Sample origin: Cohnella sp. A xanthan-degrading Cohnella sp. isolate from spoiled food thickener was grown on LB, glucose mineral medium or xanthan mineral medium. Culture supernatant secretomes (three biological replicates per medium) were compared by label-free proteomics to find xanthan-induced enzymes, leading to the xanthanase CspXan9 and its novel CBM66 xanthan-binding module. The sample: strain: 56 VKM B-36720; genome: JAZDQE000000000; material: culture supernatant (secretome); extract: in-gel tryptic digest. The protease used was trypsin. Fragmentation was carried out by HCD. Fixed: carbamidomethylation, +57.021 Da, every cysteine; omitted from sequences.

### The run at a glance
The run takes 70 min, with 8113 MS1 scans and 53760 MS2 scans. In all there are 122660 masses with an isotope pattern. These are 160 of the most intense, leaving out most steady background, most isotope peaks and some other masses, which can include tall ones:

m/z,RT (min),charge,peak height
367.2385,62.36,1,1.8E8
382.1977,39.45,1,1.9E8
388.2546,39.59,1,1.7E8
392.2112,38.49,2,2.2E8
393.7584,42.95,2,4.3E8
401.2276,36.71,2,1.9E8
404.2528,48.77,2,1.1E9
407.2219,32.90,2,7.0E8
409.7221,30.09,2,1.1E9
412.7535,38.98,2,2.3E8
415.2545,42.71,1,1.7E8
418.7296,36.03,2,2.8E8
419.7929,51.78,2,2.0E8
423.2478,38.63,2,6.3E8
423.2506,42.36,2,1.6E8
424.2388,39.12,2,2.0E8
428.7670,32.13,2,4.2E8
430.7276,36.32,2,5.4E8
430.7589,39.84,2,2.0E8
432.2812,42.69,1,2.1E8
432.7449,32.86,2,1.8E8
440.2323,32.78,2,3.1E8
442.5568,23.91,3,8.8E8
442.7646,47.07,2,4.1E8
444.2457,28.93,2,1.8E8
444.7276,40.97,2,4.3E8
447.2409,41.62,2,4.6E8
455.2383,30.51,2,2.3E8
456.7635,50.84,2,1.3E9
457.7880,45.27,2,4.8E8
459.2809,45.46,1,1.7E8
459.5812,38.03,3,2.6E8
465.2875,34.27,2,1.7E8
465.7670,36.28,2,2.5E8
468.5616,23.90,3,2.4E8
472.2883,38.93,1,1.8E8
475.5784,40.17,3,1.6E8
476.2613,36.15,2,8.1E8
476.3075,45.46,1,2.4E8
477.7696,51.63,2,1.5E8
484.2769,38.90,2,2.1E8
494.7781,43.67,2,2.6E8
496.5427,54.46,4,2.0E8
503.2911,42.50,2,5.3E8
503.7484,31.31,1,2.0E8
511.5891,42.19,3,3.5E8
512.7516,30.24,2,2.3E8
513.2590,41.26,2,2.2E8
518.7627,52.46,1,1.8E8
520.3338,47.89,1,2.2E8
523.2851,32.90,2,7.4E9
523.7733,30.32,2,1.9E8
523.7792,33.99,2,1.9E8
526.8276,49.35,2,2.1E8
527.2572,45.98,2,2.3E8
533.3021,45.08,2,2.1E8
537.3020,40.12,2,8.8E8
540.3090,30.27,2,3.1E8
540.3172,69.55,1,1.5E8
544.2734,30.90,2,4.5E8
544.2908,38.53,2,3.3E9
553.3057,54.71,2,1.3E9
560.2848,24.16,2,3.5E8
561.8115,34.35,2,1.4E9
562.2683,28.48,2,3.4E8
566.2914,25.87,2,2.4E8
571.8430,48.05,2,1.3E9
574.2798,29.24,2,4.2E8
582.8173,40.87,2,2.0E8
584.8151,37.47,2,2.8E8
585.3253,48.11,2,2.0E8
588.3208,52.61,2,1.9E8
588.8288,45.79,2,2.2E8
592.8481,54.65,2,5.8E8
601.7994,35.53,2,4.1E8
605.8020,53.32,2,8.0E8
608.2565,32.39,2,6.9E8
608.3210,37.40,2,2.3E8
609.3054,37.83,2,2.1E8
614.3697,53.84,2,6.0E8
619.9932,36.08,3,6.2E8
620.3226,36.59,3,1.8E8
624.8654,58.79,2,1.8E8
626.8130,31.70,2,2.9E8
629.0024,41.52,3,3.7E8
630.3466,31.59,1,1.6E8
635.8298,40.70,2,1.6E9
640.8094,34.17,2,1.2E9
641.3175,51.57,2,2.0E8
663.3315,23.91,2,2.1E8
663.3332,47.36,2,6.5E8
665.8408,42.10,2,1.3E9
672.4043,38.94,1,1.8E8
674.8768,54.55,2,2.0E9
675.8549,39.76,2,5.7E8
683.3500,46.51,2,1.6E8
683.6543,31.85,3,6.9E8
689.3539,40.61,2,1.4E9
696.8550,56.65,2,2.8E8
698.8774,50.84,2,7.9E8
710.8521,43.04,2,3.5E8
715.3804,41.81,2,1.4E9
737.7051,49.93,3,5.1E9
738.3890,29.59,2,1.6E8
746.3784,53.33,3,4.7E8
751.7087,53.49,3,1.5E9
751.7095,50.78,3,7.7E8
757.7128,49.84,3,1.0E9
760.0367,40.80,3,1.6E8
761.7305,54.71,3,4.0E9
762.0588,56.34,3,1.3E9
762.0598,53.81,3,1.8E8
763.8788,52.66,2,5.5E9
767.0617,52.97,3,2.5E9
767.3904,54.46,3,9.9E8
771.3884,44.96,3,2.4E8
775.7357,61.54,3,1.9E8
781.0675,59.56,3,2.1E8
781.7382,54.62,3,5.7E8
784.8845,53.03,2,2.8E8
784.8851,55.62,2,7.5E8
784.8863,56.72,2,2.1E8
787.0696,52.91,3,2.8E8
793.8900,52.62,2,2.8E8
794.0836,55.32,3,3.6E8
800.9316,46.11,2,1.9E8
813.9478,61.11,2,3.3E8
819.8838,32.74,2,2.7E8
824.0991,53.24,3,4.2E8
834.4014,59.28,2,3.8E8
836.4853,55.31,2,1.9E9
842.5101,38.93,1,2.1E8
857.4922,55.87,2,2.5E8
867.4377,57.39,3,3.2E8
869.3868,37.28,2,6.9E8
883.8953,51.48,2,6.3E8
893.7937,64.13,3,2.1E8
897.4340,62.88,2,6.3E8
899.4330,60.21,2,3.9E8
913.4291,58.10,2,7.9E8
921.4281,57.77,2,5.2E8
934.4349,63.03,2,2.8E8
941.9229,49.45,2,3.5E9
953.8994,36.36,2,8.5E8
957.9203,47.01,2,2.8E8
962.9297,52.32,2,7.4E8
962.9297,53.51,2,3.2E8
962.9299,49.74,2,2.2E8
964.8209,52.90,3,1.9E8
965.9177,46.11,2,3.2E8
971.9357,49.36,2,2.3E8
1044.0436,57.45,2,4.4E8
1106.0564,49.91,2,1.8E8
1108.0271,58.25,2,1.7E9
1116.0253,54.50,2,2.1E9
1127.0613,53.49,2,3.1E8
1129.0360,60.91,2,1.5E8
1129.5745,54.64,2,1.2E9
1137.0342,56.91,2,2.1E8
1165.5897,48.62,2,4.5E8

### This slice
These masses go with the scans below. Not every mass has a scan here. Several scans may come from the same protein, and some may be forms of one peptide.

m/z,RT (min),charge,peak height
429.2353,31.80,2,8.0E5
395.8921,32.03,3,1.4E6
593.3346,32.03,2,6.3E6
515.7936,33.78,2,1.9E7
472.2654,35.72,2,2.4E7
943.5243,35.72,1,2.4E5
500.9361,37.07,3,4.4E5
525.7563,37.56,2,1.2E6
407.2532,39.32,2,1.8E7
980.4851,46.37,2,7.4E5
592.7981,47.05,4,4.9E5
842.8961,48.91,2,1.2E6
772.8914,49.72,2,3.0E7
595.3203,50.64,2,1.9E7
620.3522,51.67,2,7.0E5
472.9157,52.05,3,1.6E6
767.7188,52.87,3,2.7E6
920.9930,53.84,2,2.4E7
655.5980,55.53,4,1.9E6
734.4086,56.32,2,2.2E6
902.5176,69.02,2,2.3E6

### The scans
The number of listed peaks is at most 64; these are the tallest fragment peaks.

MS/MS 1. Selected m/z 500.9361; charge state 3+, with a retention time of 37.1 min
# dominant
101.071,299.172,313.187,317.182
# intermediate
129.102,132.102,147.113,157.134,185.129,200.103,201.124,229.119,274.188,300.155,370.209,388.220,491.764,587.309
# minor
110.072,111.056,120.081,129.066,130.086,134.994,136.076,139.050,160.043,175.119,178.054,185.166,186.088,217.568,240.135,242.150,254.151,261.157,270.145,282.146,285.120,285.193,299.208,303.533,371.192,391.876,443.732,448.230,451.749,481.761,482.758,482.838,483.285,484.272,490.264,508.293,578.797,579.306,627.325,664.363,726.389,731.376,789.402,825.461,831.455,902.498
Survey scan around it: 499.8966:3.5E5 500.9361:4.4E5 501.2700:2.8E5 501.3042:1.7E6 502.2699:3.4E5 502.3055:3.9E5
Interpretation: DLVPNHVVHTDVR - 99%
From: Phosphoribosylaminoimidazole-succinocarboxamide synthase (purC, A0ABT6TMV8, Cohnella hashimotonis)
Peak identities: 110.07 -> Imm-H, 175.12 -> y1, 201.12 -> a2, 229.12 -> b2, 274.19 -> y2, 391.88 -> y10 3+, 481.76 -> y8 2+, 490.26 -> y4, 578.80 -> y10-NH3 2+, 587.31 -> y10 2+, 627.33 -> y5, 726.39 -> y6, 825.46 -> y7

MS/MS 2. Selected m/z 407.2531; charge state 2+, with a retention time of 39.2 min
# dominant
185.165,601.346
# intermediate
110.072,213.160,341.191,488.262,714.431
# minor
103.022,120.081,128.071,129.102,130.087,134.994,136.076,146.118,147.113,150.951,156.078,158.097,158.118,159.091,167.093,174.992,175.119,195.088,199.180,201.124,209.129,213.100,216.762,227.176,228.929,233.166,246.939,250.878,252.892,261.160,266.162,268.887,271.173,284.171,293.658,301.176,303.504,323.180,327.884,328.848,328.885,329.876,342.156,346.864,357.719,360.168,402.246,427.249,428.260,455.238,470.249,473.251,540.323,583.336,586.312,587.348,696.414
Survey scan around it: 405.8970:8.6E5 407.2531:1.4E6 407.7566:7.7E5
Interpretation: VLIFGHK - 99%
From: Probable manganese-dependent inorganic pyrophosphatase (ppaC, A0ABT6TGX4, Cohnella hashimotonis)
Peak identities: 110.07 -> Imm-H, 120.08 -> Imm-F, 129.10 -> y1-H2O, 130.09 -> y1-NH3, 147.11 -> y1, 167.09 -> GH-CO internal, 185.17 -> a2, 195.09 -> GH internal, 199.18 -> LI-CO internal, 213.16 -> b2, 227.18 -> LI internal, 233.17 -> IF-CO internal, 261.16 -> IF internal, 266.16 -> y2-H2O, 284.17 -> y2, 301.18 -> y5 2+, 323.18 -> y3-H2O, 341.19 -> y3, 342.16 -> FGH internal, 357.72 -> y6 2+, 455.24 -> IFGH internal, 470.25 -> y4-H2O, 488.26 -> y4, 601.35 -> y5, 714.43 -> y6

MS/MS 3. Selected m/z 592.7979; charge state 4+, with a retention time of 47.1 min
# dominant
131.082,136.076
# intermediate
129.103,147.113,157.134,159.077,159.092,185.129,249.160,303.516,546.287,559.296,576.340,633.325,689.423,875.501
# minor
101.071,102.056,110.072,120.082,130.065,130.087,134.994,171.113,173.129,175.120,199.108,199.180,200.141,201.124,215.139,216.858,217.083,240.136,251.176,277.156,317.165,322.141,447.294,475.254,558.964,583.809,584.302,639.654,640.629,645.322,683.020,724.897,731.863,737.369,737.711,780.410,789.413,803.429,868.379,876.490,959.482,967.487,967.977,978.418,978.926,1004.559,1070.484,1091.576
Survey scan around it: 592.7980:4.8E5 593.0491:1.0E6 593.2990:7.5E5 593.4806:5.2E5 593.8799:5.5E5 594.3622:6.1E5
Interpretation: SAYLDEKVNEGASEWIETAKK - 99%
From: peptidylprolyl isomerase (KB449_10400, A0ABT6TEX0, Cohnella hashimotonis)
Peak identities: 102.06 -> Imm-E, 129.10 -> y1-H2O, 130.09 -> y1-NH3, 131.08 -> a2, 136.08 -> Imm-Y, 147.11 -> y1, 159.08 -> b2, 159.09 -> Imm-W, 200.14 -> AK internal, 217.08 -> SE internal, 249.16 -> YL-CO internal, 277.16 -> YL internal, 322.14 -> b3, 447.29 -> y4, 546.29 -> y9 2+, 576.34 -> y5, 645.32 -> y17 3+, 683.02 -> y18 3+, 689.42 -> y6, 731.86 -> y13 2+, 737.37 -> y19 3+, 875.50 -> y7, 967.49 -> y17 2+, 1004.56 -> y8, 1091.58 -> y9

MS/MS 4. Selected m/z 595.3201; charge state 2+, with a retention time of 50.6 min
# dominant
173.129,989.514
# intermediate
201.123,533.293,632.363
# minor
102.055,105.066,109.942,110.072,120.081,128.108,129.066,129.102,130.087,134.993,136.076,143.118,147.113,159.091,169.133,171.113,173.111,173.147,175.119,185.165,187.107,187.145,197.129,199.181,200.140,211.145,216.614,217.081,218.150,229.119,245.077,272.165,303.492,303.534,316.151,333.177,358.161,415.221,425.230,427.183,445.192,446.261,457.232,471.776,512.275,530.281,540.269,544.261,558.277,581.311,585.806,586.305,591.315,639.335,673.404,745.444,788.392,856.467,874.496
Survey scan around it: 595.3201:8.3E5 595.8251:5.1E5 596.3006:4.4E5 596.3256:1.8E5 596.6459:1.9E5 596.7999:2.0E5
Interpretation: SIDELVSLDAK - 99%
From: Probable manganese-dependent inorganic pyrophosphatase (ppaC, A0ABT6TGX4, Cohnella hashimotonis)
Peak identities: 102.06 -> Imm-E, 129.10 -> y1-H2O, 130.09 -> y1-NH3, 147.11 -> y1, 173.13 -> a2, 187.11 -> VS internal, 200.14 -> y2-H2O, 201.12 -> b2, 217.08 -> DE-CO internal, 218.15 -> y2, 229.12 -> ID internal, 245.08 -> DE internal, 316.15 -> b3, 333.18 -> y3, 358.16 -> IDE internal, 415.22 -> VSLD internal, 427.18 -> b4-H2O, 445.19 -> b4, 446.26 -> y4, 457.23 -> DELV internal, 530.28 -> a5, 533.29 -> y5, 540.27 -> b5-H2O, 558.28 -> b5, 632.36 -> y6, 639.34 -> b6-H2O, 745.44 -> y7, 874.50 -> y8, 989.51 -> y9

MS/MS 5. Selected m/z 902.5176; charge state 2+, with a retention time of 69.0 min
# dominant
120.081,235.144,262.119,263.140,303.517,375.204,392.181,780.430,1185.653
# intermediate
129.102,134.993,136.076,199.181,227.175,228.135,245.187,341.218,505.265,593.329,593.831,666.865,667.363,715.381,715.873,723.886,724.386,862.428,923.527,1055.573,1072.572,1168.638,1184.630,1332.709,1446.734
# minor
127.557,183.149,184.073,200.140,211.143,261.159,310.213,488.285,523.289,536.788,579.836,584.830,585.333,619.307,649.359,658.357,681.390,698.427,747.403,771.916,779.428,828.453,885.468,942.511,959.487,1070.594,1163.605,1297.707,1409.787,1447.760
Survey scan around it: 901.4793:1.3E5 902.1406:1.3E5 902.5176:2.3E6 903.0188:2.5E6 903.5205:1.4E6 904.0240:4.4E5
Interpretation: YVELNKDPLLFNLLI - 99%
From: L-threonine dehydratase (ilvA, A0ABT6TPM2, Cohnella hashimotonis)
Peak identities: 120.08 -> Imm-F, 136.08 -> Imm-Y, 183.15 -> PL-CO internal, 200.14 -> LN-CO internal, 211.14 -> PL internal, 227.18 -> y2-H2O, 228.14 -> LN internal, 235.14 -> a2, 245.19 -> y2, 261.16 -> LF internal, 262.12 -> FN internal, 263.14 -> b2, 341.22 -> NLL internal, 375.20 -> LFN internal, 392.18 -> b3, 488.29 -> LLFN internal, 505.27 -> b4, 536.79 -> b9 2+, 593.33 -> b10 2+, 593.83 -> b10 2+ isotope, 619.31 -> b5, 658.36 -> b11-NH3 2+, 666.87 -> b11 2+, 667.36 -> b11 2+ isotope, 698.43 -> y12-NH3 2+, 715.38 -> b12-NH3 2+, 723.89 -> b12 2+, 724.39 -> b12 2+ isotope, 747.40 -> b6, 771.92 -> b13-NH3 2+, 780.43 -> b13 2+, 828.45 -> b14-NH3 2+, 862.43 -> b7, 959.49 -> b8, 1072.57 -> b9, 1168.64 -> b10-NH3, 1185.65 -> b10, 1332.71 -> b11

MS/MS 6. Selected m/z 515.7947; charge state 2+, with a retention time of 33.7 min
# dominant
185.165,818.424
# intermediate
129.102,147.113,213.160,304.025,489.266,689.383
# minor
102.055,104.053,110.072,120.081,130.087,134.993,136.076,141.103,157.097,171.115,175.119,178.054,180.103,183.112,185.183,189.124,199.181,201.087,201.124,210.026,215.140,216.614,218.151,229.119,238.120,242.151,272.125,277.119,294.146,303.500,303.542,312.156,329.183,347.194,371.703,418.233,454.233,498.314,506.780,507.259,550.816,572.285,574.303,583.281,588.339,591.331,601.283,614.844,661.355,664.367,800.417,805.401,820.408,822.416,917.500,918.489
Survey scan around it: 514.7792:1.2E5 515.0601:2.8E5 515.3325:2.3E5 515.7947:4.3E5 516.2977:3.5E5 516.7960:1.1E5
Interpretation: LVETVAGE(+14.02)AK - 60%
From: a variant or close relative of Probable manganese-dependent inorganic pyrophosphatase (ppaC, A0ABT6TGX4, Cohnella hashimotonis), if the peptide is right
Peak identities: 102.06 -> Imm-E, 129.10 -> y1-H2O, 130.09 -> y1-NH3, 147.11 -> y1, 185.17 -> a2, 201.09 -> GE(+14.02) internal, 201.12 -> y2-NH3, 213.16 -> b2, 218.15 -> y2, 229.12 -> VE internal, 272.13 -> AGE(+14.02) internal, 329.18 -> TVAG internal, 418.23 -> y4, 489.27 -> y5, 506.78 -> precursor-H2O 2+, 588.34 -> y6, 689.38 -> y7, 800.42 -> y8-H2O, 818.42 -> y8, 917.50 -> y9

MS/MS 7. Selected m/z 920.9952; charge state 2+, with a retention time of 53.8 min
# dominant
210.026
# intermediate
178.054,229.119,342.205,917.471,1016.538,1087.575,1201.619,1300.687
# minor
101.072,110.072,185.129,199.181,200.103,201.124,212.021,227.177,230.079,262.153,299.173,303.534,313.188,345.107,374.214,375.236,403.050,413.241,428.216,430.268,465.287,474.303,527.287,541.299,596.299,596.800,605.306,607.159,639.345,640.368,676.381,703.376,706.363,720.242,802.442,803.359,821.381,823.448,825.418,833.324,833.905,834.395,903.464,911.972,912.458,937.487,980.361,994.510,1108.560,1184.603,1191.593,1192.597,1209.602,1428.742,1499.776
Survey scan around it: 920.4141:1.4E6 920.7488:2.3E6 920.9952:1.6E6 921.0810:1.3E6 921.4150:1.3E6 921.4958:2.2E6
Interpretation: VEIAQVNAVDVNDVLSR - 99%
From: Probable manganese-dependent inorganic pyrophosphatase (ppaC, A0ABT6TGX4, Cohnella hashimotonis)
Peak identities: 101.07 -> Imm-Q, 185.13 -> IA internal, 200.10 -> AQ internal, 201.12 -> a2, 229.12 -> b2, 230.08 -> ND internal, 262.15 -> y2, 299.17 -> AQV internal, 313.19 -> IAQ internal, 342.21 -> b3, 375.24 -> y3, 413.24 -> b4, 428.22 -> VDVN internal, 474.30 -> y4, 541.30 -> b5, 640.37 -> b6, 703.38 -> y6, 706.36 -> y13-NH3 2+, 802.44 -> y7, 917.47 -> y8, 1016.54 -> y9, 1087.58 -> y10, 1184.60 -> y11-NH3, 1201.62 -> y11, 1300.69 -> y12, 1428.74 -> y13, 1499.78 -> y14

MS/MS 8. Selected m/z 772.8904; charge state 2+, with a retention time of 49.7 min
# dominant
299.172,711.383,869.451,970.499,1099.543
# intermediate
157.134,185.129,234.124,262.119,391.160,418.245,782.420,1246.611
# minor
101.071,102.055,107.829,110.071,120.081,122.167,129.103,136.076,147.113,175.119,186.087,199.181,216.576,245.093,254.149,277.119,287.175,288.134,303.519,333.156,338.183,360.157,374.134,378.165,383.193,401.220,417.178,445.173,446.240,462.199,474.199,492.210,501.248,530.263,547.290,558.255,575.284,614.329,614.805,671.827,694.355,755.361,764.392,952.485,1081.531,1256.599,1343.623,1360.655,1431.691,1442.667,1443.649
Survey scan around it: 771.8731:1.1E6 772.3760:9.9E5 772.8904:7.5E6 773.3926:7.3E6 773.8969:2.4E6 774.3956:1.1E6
Interpretation: IANFETSAPLYYR - 99%
From: Probable manganese-dependent inorganic pyrophosphatase (ppaC, A0ABT6TGX4, Cohnella hashimotonis)
Peak identities: 102.06 -> Imm-E, 120.08 -> Imm-F, 136.08 -> Imm-Y, 157.13 -> a2, 175.12 -> y1, 185.13 -> b2, 186.09 -> AN internal, 234.12 -> NF-CO internal, 262.12 -> NF internal, 277.12 -> FE internal, 299.17 -> b3, 333.16 -> ANF internal, 338.18 -> y2, 360.16 -> FET-H2O internal, 378.17 -> FET internal, 391.16 -> NFE internal, 418.25 -> a4, 446.24 -> b4, 462.20 -> ANFE internal, 492.21 -> NFET internal, 501.25 -> y3, 547.29 -> a5, 558.26 -> b5-NH3, 575.28 -> b5, 614.33 -> y4, 614.81 -> y10-H2O 2+, 671.83 -> y11-H2O 2+, 694.36 -> y5-NH3, 711.38 -> y5, 782.42 -> y6, 869.45 -> y7, 952.49 -> y8-H2O, 970.50 -> y8, 1081.53 -> y9-H2O, 1099.54 -> y9, 1246.61 -> y10, 1343.62 -> y11-NH3, 1360.66 -> y11, 1431.69 -> y12

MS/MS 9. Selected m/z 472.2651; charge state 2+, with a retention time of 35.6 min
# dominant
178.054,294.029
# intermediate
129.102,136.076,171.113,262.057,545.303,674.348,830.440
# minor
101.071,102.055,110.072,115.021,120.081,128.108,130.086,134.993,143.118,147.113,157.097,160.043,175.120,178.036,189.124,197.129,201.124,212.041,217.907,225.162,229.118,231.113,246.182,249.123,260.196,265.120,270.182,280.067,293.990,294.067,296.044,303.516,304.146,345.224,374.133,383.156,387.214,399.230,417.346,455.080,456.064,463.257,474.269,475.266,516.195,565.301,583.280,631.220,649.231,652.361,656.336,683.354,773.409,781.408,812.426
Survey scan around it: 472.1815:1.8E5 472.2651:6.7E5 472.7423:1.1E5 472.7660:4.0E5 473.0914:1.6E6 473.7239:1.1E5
Interpretation: LGVEAEAVR - 99%
From: Probable manganese-dependent inorganic pyrophosphatase (ppaC, A0ABT6TGX4, Cohnella hashimotonis)
Peak identities: 102.06 -> Imm-E, 143.12 -> a2, 171.11 -> b2, 175.12 -> y1, 270.18 -> b3, 345.22 -> y3, 387.21 -> y7 2+, 399.23 -> b4, 463.26 -> precursor-H2O 2+, 474.27 -> y4, 545.30 -> y5, 656.34 -> y6-H2O, 674.35 -> y6, 773.41 -> y7, 812.43 -> y8-H2O, 830.44 -> y8

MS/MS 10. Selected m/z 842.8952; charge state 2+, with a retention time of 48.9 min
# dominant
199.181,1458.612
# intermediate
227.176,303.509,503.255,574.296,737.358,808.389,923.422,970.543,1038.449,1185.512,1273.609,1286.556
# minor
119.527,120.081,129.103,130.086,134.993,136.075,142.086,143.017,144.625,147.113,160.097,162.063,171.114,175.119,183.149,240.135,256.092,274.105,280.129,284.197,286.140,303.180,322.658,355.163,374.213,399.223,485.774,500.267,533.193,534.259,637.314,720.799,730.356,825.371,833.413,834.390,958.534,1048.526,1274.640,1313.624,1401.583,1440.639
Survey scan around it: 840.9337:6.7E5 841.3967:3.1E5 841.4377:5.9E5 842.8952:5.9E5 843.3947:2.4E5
Interpretation: LIGDTFDDAYAEAQR - 99%
From: L-threonine dehydratase (ilvA, A0ABT6TPM2, Cohnella hashimotonis)
Peak identities: 120.08 -> Imm-F, 136.08 -> Imm-Y, 171.11 -> IG internal, 175.12 -> y1, 199.18 -> a2, 227.18 -> b2, 256.09 -> GDT-H2O internal, 274.11 -> GDT internal, 284.20 -> b3, 286.14 -> IGD internal, 303.18 -> y2, 374.21 -> y3, 399.22 -> b4, 500.27 -> b5, 503.26 -> y4, 574.30 -> y5, 720.80 -> y13-H2O 2+, 737.36 -> y6, 808.39 -> y7, 834.39 -> precursor-NH3 2+, 923.42 -> y8, 1038.45 -> y9, 1185.51 -> y10, 1286.56 -> y11, 1401.58 -> y12, 1458.61 -> y13

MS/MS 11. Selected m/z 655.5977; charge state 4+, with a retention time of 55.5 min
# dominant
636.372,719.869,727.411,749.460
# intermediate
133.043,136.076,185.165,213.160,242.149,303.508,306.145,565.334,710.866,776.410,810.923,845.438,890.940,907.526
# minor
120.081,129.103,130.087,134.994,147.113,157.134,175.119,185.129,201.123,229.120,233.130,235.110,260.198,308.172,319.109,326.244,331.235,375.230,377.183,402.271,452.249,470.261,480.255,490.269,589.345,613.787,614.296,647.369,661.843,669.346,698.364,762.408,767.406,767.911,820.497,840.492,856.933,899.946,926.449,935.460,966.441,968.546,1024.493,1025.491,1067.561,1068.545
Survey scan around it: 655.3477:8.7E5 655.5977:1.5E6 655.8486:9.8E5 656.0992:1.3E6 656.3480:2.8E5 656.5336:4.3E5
Interpretation: VLIFGHKNPDTDTICSAIAYAALK with an M+1 precursor - 99%
From: Probable manganese-dependent inorganic pyrophosphatase (ppaC, A0ABT6TGX4, Cohnella hashimotonis)
Peak identities: 120.08 -> Imm-F, 129.10 -> y1-H2O, 130.09 -> y1-NH3, 133.04 -> Imm-C(cam), 136.08 -> Imm-Y, 147.11 -> y1, 157.13 -> AI-CO internal, 185.13 -> AI internal, 185.17 -> a2, 213.16 -> b2, 235.11 -> AY internal, 260.20 -> y2, 306.15 -> AYA internal, 319.11 -> CSA internal, 326.24 -> b3, 331.24 -> y3, 375.23 -> y7 2+, 377.18 -> AYAA internal, 402.27 -> y4, 480.26 -> b13 3+, 565.33 -> y5, 636.37 -> y6, 669.35 -> b12 2+, 710.87 -> b13-H2O 2+, 719.87 -> b13 2+, 749.46 -> y7, 767.41 -> b14-H2O 2+, 767.91 -> b14-H2O 2+ isotope, 776.41 -> b14 2+, 820.50 -> y8, 890.94 -> b16-H2O 2+, 899.95 -> b16 2+, 907.53 -> y9, 926.45 -> b17-H2O 2+, 935.46 -> b17 2+, 1067.56 -> y10

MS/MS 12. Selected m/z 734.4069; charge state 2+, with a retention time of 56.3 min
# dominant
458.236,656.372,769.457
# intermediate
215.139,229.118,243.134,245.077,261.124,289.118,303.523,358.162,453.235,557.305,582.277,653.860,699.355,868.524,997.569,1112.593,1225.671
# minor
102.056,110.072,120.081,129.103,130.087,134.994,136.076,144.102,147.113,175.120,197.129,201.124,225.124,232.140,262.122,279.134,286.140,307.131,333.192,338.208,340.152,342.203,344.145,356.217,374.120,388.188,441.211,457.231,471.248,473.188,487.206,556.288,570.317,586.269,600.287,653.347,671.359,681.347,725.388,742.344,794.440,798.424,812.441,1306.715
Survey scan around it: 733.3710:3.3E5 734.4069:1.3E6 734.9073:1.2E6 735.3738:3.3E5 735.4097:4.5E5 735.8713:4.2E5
Interpretation: unassigned

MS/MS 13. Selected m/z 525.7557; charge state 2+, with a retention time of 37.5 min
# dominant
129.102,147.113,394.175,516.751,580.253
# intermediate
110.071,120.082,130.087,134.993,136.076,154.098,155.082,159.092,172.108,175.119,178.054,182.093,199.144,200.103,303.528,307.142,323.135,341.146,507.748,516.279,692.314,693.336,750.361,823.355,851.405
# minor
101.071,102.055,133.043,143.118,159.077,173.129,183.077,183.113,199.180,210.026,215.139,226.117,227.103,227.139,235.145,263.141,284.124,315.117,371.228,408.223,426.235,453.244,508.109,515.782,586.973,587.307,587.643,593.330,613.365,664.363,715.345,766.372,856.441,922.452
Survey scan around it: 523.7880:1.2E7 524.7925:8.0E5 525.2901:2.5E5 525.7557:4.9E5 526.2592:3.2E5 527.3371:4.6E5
Interpretation: QAGMFSPANK - 70%
From: S-layer family protein (DFP98_133105, A0A3D9IAV0, Cohnella phaseoli), if the peptide is right
Peak identities: 101.07 -> a1, 120.08 -> Imm-F, 129.10 -> y1-H2O, 130.09 -> y1-NH3, 147.11 -> y1, 172.11 -> a2, 182.09 -> b2-H2O, 183.08 -> b2-NH3, 200.10 -> b2, 516.28 -> y5, 516.75 -> precursor-H2O 2+, 851.41 -> y8, 922.45 -> y9

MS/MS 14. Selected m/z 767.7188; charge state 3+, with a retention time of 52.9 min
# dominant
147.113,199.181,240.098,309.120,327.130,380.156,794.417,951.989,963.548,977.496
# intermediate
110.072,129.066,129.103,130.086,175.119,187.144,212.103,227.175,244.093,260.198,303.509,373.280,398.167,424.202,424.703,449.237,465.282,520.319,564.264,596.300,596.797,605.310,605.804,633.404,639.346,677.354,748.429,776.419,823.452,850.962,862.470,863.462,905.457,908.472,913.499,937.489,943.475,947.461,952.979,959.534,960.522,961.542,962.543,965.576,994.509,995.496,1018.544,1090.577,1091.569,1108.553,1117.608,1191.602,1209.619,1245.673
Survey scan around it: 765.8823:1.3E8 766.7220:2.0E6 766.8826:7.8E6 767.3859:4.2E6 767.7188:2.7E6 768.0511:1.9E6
Interpretation: QQSAADIDQVQVIEVIDHHR - 90%
From: Probable manganese-dependent inorganic pyrophosphatase (ppaC, A0ABT6TGX4, Cohnella hashimotonis)
Peak identities: 110.07 -> Imm-H, 175.12 -> y1, 240.10 -> b2-NH3, 327.13 -> b3-NH3, 398.17 -> b4-NH3, 449.24 -> y3, 564.26 -> y4, 677.35 -> y5, 776.42 -> y6, 794.42 -> y13 2+, 850.96 -> y14 2+, 905.46 -> y7, 908.47 -> y15 2+, 995.50 -> b18 2+, 1018.54 -> y8, 1117.61 -> y9, 1245.67 -> y10
Further peaks fit a co-eluting peptide: IITHPNFNGNTLDNDIM(+15.99)LIK, charge 3, m/z 767.06; its peaks: 147.11 -> y1, 227.18 -> b2, 260.20 -> y2, 373.28 -> y3, 465.28 -> b4, 520.32 -> y4, 633.40 -> y5, 748.43 -> y6, 823.45 -> b7, 862.47 -> y7, 937.49 -> b8, 977.50 -> y8, 994.51 -> b9, 1090.58 -> y9, 1108.55 -> b10

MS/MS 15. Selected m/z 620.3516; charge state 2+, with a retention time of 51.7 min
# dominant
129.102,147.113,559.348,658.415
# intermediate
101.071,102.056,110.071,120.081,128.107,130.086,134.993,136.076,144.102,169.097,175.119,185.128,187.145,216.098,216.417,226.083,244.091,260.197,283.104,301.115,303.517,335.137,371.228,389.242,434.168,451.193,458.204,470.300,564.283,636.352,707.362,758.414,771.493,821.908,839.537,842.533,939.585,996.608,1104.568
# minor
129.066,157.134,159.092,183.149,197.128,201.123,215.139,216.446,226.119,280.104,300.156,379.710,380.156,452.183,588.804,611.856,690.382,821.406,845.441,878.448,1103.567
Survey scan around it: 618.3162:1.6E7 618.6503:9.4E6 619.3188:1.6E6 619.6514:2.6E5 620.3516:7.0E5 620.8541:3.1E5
Interpretation: ENGPALVGIELK - 99%
From: L-threonine dehydratase (ilvA, A0ABT6TPM2, Cohnella hashimotonis)
Peak identities: 102.06 -> a1, 129.10 -> y1-H2O, 130.09 -> y1-NH3, 147.11 -> y1, 157.13 -> AL-CO internal, 169.10 -> PA internal, 185.13 -> AL internal, 216.10 -> a2, 226.08 -> b2-H2O, 226.12 -> GPA internal, 244.09 -> b2, 260.20 -> y2, 283.10 -> b3-H2O, 300.16 -> GIE internal, 301.12 -> b3, 371.23 -> y3-H2O, 380.16 -> b4-H2O, 389.24 -> y3, 451.19 -> b5-H2O, 452.18 -> b5-NH3, 470.30 -> y9 2+, 559.35 -> y5, 564.28 -> b6-H2O, 658.42 -> y6, 771.49 -> y7, 842.53 -> y8, 939.59 -> y9, 996.61 -> y10

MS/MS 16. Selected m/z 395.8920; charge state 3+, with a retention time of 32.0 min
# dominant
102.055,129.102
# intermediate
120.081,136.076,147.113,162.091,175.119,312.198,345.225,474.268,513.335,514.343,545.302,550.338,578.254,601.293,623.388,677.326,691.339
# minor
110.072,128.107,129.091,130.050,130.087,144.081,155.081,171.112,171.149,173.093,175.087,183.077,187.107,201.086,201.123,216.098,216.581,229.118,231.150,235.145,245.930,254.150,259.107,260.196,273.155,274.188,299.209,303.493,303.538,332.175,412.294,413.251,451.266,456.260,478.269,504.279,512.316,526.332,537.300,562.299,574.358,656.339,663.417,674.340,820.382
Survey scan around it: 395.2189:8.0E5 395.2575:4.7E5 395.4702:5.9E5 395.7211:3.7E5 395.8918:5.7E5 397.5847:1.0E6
Compared with scan 9, the neutral mass is about 242.14 Da heavier. Shared peaks include scan 9's y1, y3, y4, y5 and y6. Shifted by that mass: that scan's b2 to 413.25 (b4 here), b3 to 512.32 (b5 here).
Interpretation: NKLGVEAEAVR - 99%
From: Probable manganese-dependent inorganic pyrophosphatase (ppaC, A0ABT6TGX4, Cohnella hashimotonis)
Peak identities: 102.06 -> Imm-E, 175.12 -> y1, 273.16 -> y5 2+, 274.19 -> y2, 345.23 -> y3, 413.25 -> b4, 456.26 -> y4-H2O, 474.27 -> y4, 512.32 -> b5, 545.30 -> y5, 656.34 -> y6-H2O, 674.34 -> y6

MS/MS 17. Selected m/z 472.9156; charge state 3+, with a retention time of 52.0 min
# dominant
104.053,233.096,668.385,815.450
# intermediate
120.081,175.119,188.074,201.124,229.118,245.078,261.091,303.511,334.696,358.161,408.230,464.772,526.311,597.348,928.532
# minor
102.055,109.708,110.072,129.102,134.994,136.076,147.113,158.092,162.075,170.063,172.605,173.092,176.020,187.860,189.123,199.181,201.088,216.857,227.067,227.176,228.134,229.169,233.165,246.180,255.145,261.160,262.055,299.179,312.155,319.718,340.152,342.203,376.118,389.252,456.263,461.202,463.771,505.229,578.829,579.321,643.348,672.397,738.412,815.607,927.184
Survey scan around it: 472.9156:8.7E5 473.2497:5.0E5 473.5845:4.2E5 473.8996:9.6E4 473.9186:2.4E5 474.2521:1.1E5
Interpretation: MEDILFAAHTLR - 99%
From: L-threonine dehydratase (ilvA, A0ABT6TPM2, Cohnella hashimotonis)
Peak identities: 102.06 -> Imm-E, 104.05 -> Imm-M, 110.07 -> Imm-H, 120.08 -> Imm-F, 158.09 -> y1-NH3, 175.12 -> y1, 199.18 -> IL-CO internal, 201.12 -> DI-CO internal, 227.07 -> ED-H2O internal, 227.18 -> IL internal, 229.12 -> DI internal, 233.10 -> a2, 233.17 -> LF-CO internal, 245.08 -> ED internal, 255.15 -> y4-NH3 2+, 261.09 -> b2, 261.16 -> LF internal, 299.18 -> y5 2+, 334.70 -> y6 2+, 340.15 -> EDI-H2O internal, 342.20 -> DIL internal, 358.16 -> EDI internal, 376.12 -> b3, 389.25 -> y3, 408.23 -> y7 2+, 456.26 -> y8-NH3 2+, 464.77 -> y8 2+, 526.31 -> y4, 578.83 -> y10 2+, 597.35 -> y5, 643.35 -> y11 2+, 668.39 -> y6, 815.45 -> y7, 928.53 -> y8

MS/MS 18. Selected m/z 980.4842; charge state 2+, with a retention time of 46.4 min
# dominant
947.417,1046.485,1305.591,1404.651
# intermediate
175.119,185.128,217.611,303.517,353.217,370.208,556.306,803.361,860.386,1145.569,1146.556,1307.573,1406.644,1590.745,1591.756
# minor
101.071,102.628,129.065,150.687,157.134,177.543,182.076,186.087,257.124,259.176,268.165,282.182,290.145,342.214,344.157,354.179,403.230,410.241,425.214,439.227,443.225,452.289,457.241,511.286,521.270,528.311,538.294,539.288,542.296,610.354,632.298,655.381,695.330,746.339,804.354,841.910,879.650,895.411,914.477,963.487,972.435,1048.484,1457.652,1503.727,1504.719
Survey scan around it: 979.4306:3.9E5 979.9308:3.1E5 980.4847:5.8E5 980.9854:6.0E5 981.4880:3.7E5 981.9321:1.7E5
Interpretation: none found

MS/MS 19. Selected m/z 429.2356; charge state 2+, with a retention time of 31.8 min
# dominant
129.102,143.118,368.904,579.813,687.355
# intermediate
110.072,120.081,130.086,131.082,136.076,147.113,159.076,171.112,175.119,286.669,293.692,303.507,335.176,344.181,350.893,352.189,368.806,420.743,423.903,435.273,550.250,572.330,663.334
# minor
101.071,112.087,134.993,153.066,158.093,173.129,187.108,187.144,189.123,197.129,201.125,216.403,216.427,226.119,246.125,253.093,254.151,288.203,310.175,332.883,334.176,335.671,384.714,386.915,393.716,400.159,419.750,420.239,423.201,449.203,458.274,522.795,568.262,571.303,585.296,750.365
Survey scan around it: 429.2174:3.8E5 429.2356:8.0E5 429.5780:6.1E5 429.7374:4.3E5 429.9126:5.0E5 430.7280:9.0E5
Interpretation: AVDHFIR - 99%
From: D-alanyl-D-alanine dipeptidase (KB449_14120, A0ABT6TH90, Cohnella hashimotonis)
Peak identities: 110.07 -> Imm-H, 112.09 -> Imm-R-NH3, 120.08 -> Imm-F, 143.12 -> a2, 158.09 -> y1-NH3, 171.11 -> b2, 175.12 -> y1, 286.67 -> y4 2+, 288.20 -> y2, 335.18 -> y5-H2O 2+, 335.67 -> y5-NH3 2+, 344.18 -> y5 2+, 384.71 -> y6-H2O 2+, 393.72 -> y6 2+, 400.16 -> DHF internal, 423.20 -> b4, 435.27 -> y3, 572.33 -> y4, 687.36 -> y5

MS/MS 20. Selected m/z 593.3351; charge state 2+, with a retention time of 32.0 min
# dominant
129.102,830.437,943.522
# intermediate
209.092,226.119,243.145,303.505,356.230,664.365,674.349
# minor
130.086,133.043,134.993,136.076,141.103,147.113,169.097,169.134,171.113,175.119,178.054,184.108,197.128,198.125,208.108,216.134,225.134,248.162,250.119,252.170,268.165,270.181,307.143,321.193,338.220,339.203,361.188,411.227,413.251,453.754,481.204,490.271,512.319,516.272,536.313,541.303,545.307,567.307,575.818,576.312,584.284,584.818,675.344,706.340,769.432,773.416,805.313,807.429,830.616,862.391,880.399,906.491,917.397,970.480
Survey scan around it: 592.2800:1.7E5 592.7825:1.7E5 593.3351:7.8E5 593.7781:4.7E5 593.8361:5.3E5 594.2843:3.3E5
Same neutral mass as scan 16, at another charge and at about the same time. Shared peaks include that scan's b4, b5, y1, y5 and y6.
Interpretation: NKLGVEAEAVR - 99%
From: Probable manganese-dependent inorganic pyrophosphatase (ppaC, A0ABT6TGX4, Cohnella hashimotonis)
Peak identities: 171.11 -> LG internal, 175.12 -> y1, 225.13 -> b2-H2O, 226.12 -> b2-NH3, 243.15 -> b2, 270.18 -> LGV internal, 338.22 -> b3-H2O, 339.20 -> b3-NH3, 356.23 -> b3, 413.25 -> b4, 512.32 -> b5, 536.31 -> y10 2+, 545.31 -> y5, 584.82 -> precursor-NH3 2+, 674.35 -> y6, 773.42 -> y7, 830.44 -> y8, 943.52 -> y9

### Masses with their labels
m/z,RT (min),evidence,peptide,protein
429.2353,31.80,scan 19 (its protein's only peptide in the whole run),AVDHFIR,D-alanyl-D-alanine dipeptidase (A0ABT6TH90) (rests on one peptide)
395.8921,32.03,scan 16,NKLGVEAEAVR,ppaC
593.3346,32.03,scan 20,NKLGVEAEAVR,ppaC
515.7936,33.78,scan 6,LVETVAGE(+14.02)AK (uncertain),"a variant or close relative of ppaC, if the peptide is right"
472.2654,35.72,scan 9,LGVEAEAVR,ppaC
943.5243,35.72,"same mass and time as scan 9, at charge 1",LGVEAEAVR,ppaC
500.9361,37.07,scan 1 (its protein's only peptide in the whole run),DLVPNHVVHTDVR,purC (rests on one peptide)
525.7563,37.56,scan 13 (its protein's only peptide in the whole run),QAGMFSPANK (uncertain),"S-layer family protein (A0A3D9IAV0), if the peptide is right (rests on one peptide)"
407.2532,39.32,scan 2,VLIFGHK,ppaC
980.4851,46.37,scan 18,no label,-
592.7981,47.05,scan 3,SAYLDEKVNEGASEWIETAKK,peptidylprolyl isomerase (A0ABT6TEX0)
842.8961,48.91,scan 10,LIGDTFDDAYAEAQR,ilvA
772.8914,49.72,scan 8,IANFETSAPLYYR,ppaC
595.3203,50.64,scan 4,SIDELVSLDAK,ppaC
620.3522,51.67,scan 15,ENGPALVGIELK,ilvA
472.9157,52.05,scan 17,MEDILFAAHTLR,ilvA
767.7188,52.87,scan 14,QQSAADIDQVQVIEVIDHHR,ppaC
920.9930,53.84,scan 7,VEIAQVNAVDVNDVLSR,ppaC
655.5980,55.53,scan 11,VLIFGHKNPDTDTICSAIAYAALK with an M+1 precursor,ppaC
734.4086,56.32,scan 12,no label,-
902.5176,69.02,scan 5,YVELNKDPLLFNLLI,ilvA

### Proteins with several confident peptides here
- Scans 2, 4, 7, 8, 9, 11, 14, 16 and 20: 8 peptides of Probable manganese-dependent inorganic pyrophosphatase (ppaC, A0ABT6TGX4, Cohnella hashimotonis). These scans cover residues 4-38, 80-112, 195-205 and 214-230 of its 310 residues. Scan 6 may belong here too.
- Scans 5, 10, 15 and 17: 4 peptides of L-threonine dehydratase (ilvA, A0ABT6TPM2, Cohnella hashimotonis). These scans cover residues 1-12, 119-133, 366-377 and 396-410 of its 410 residues.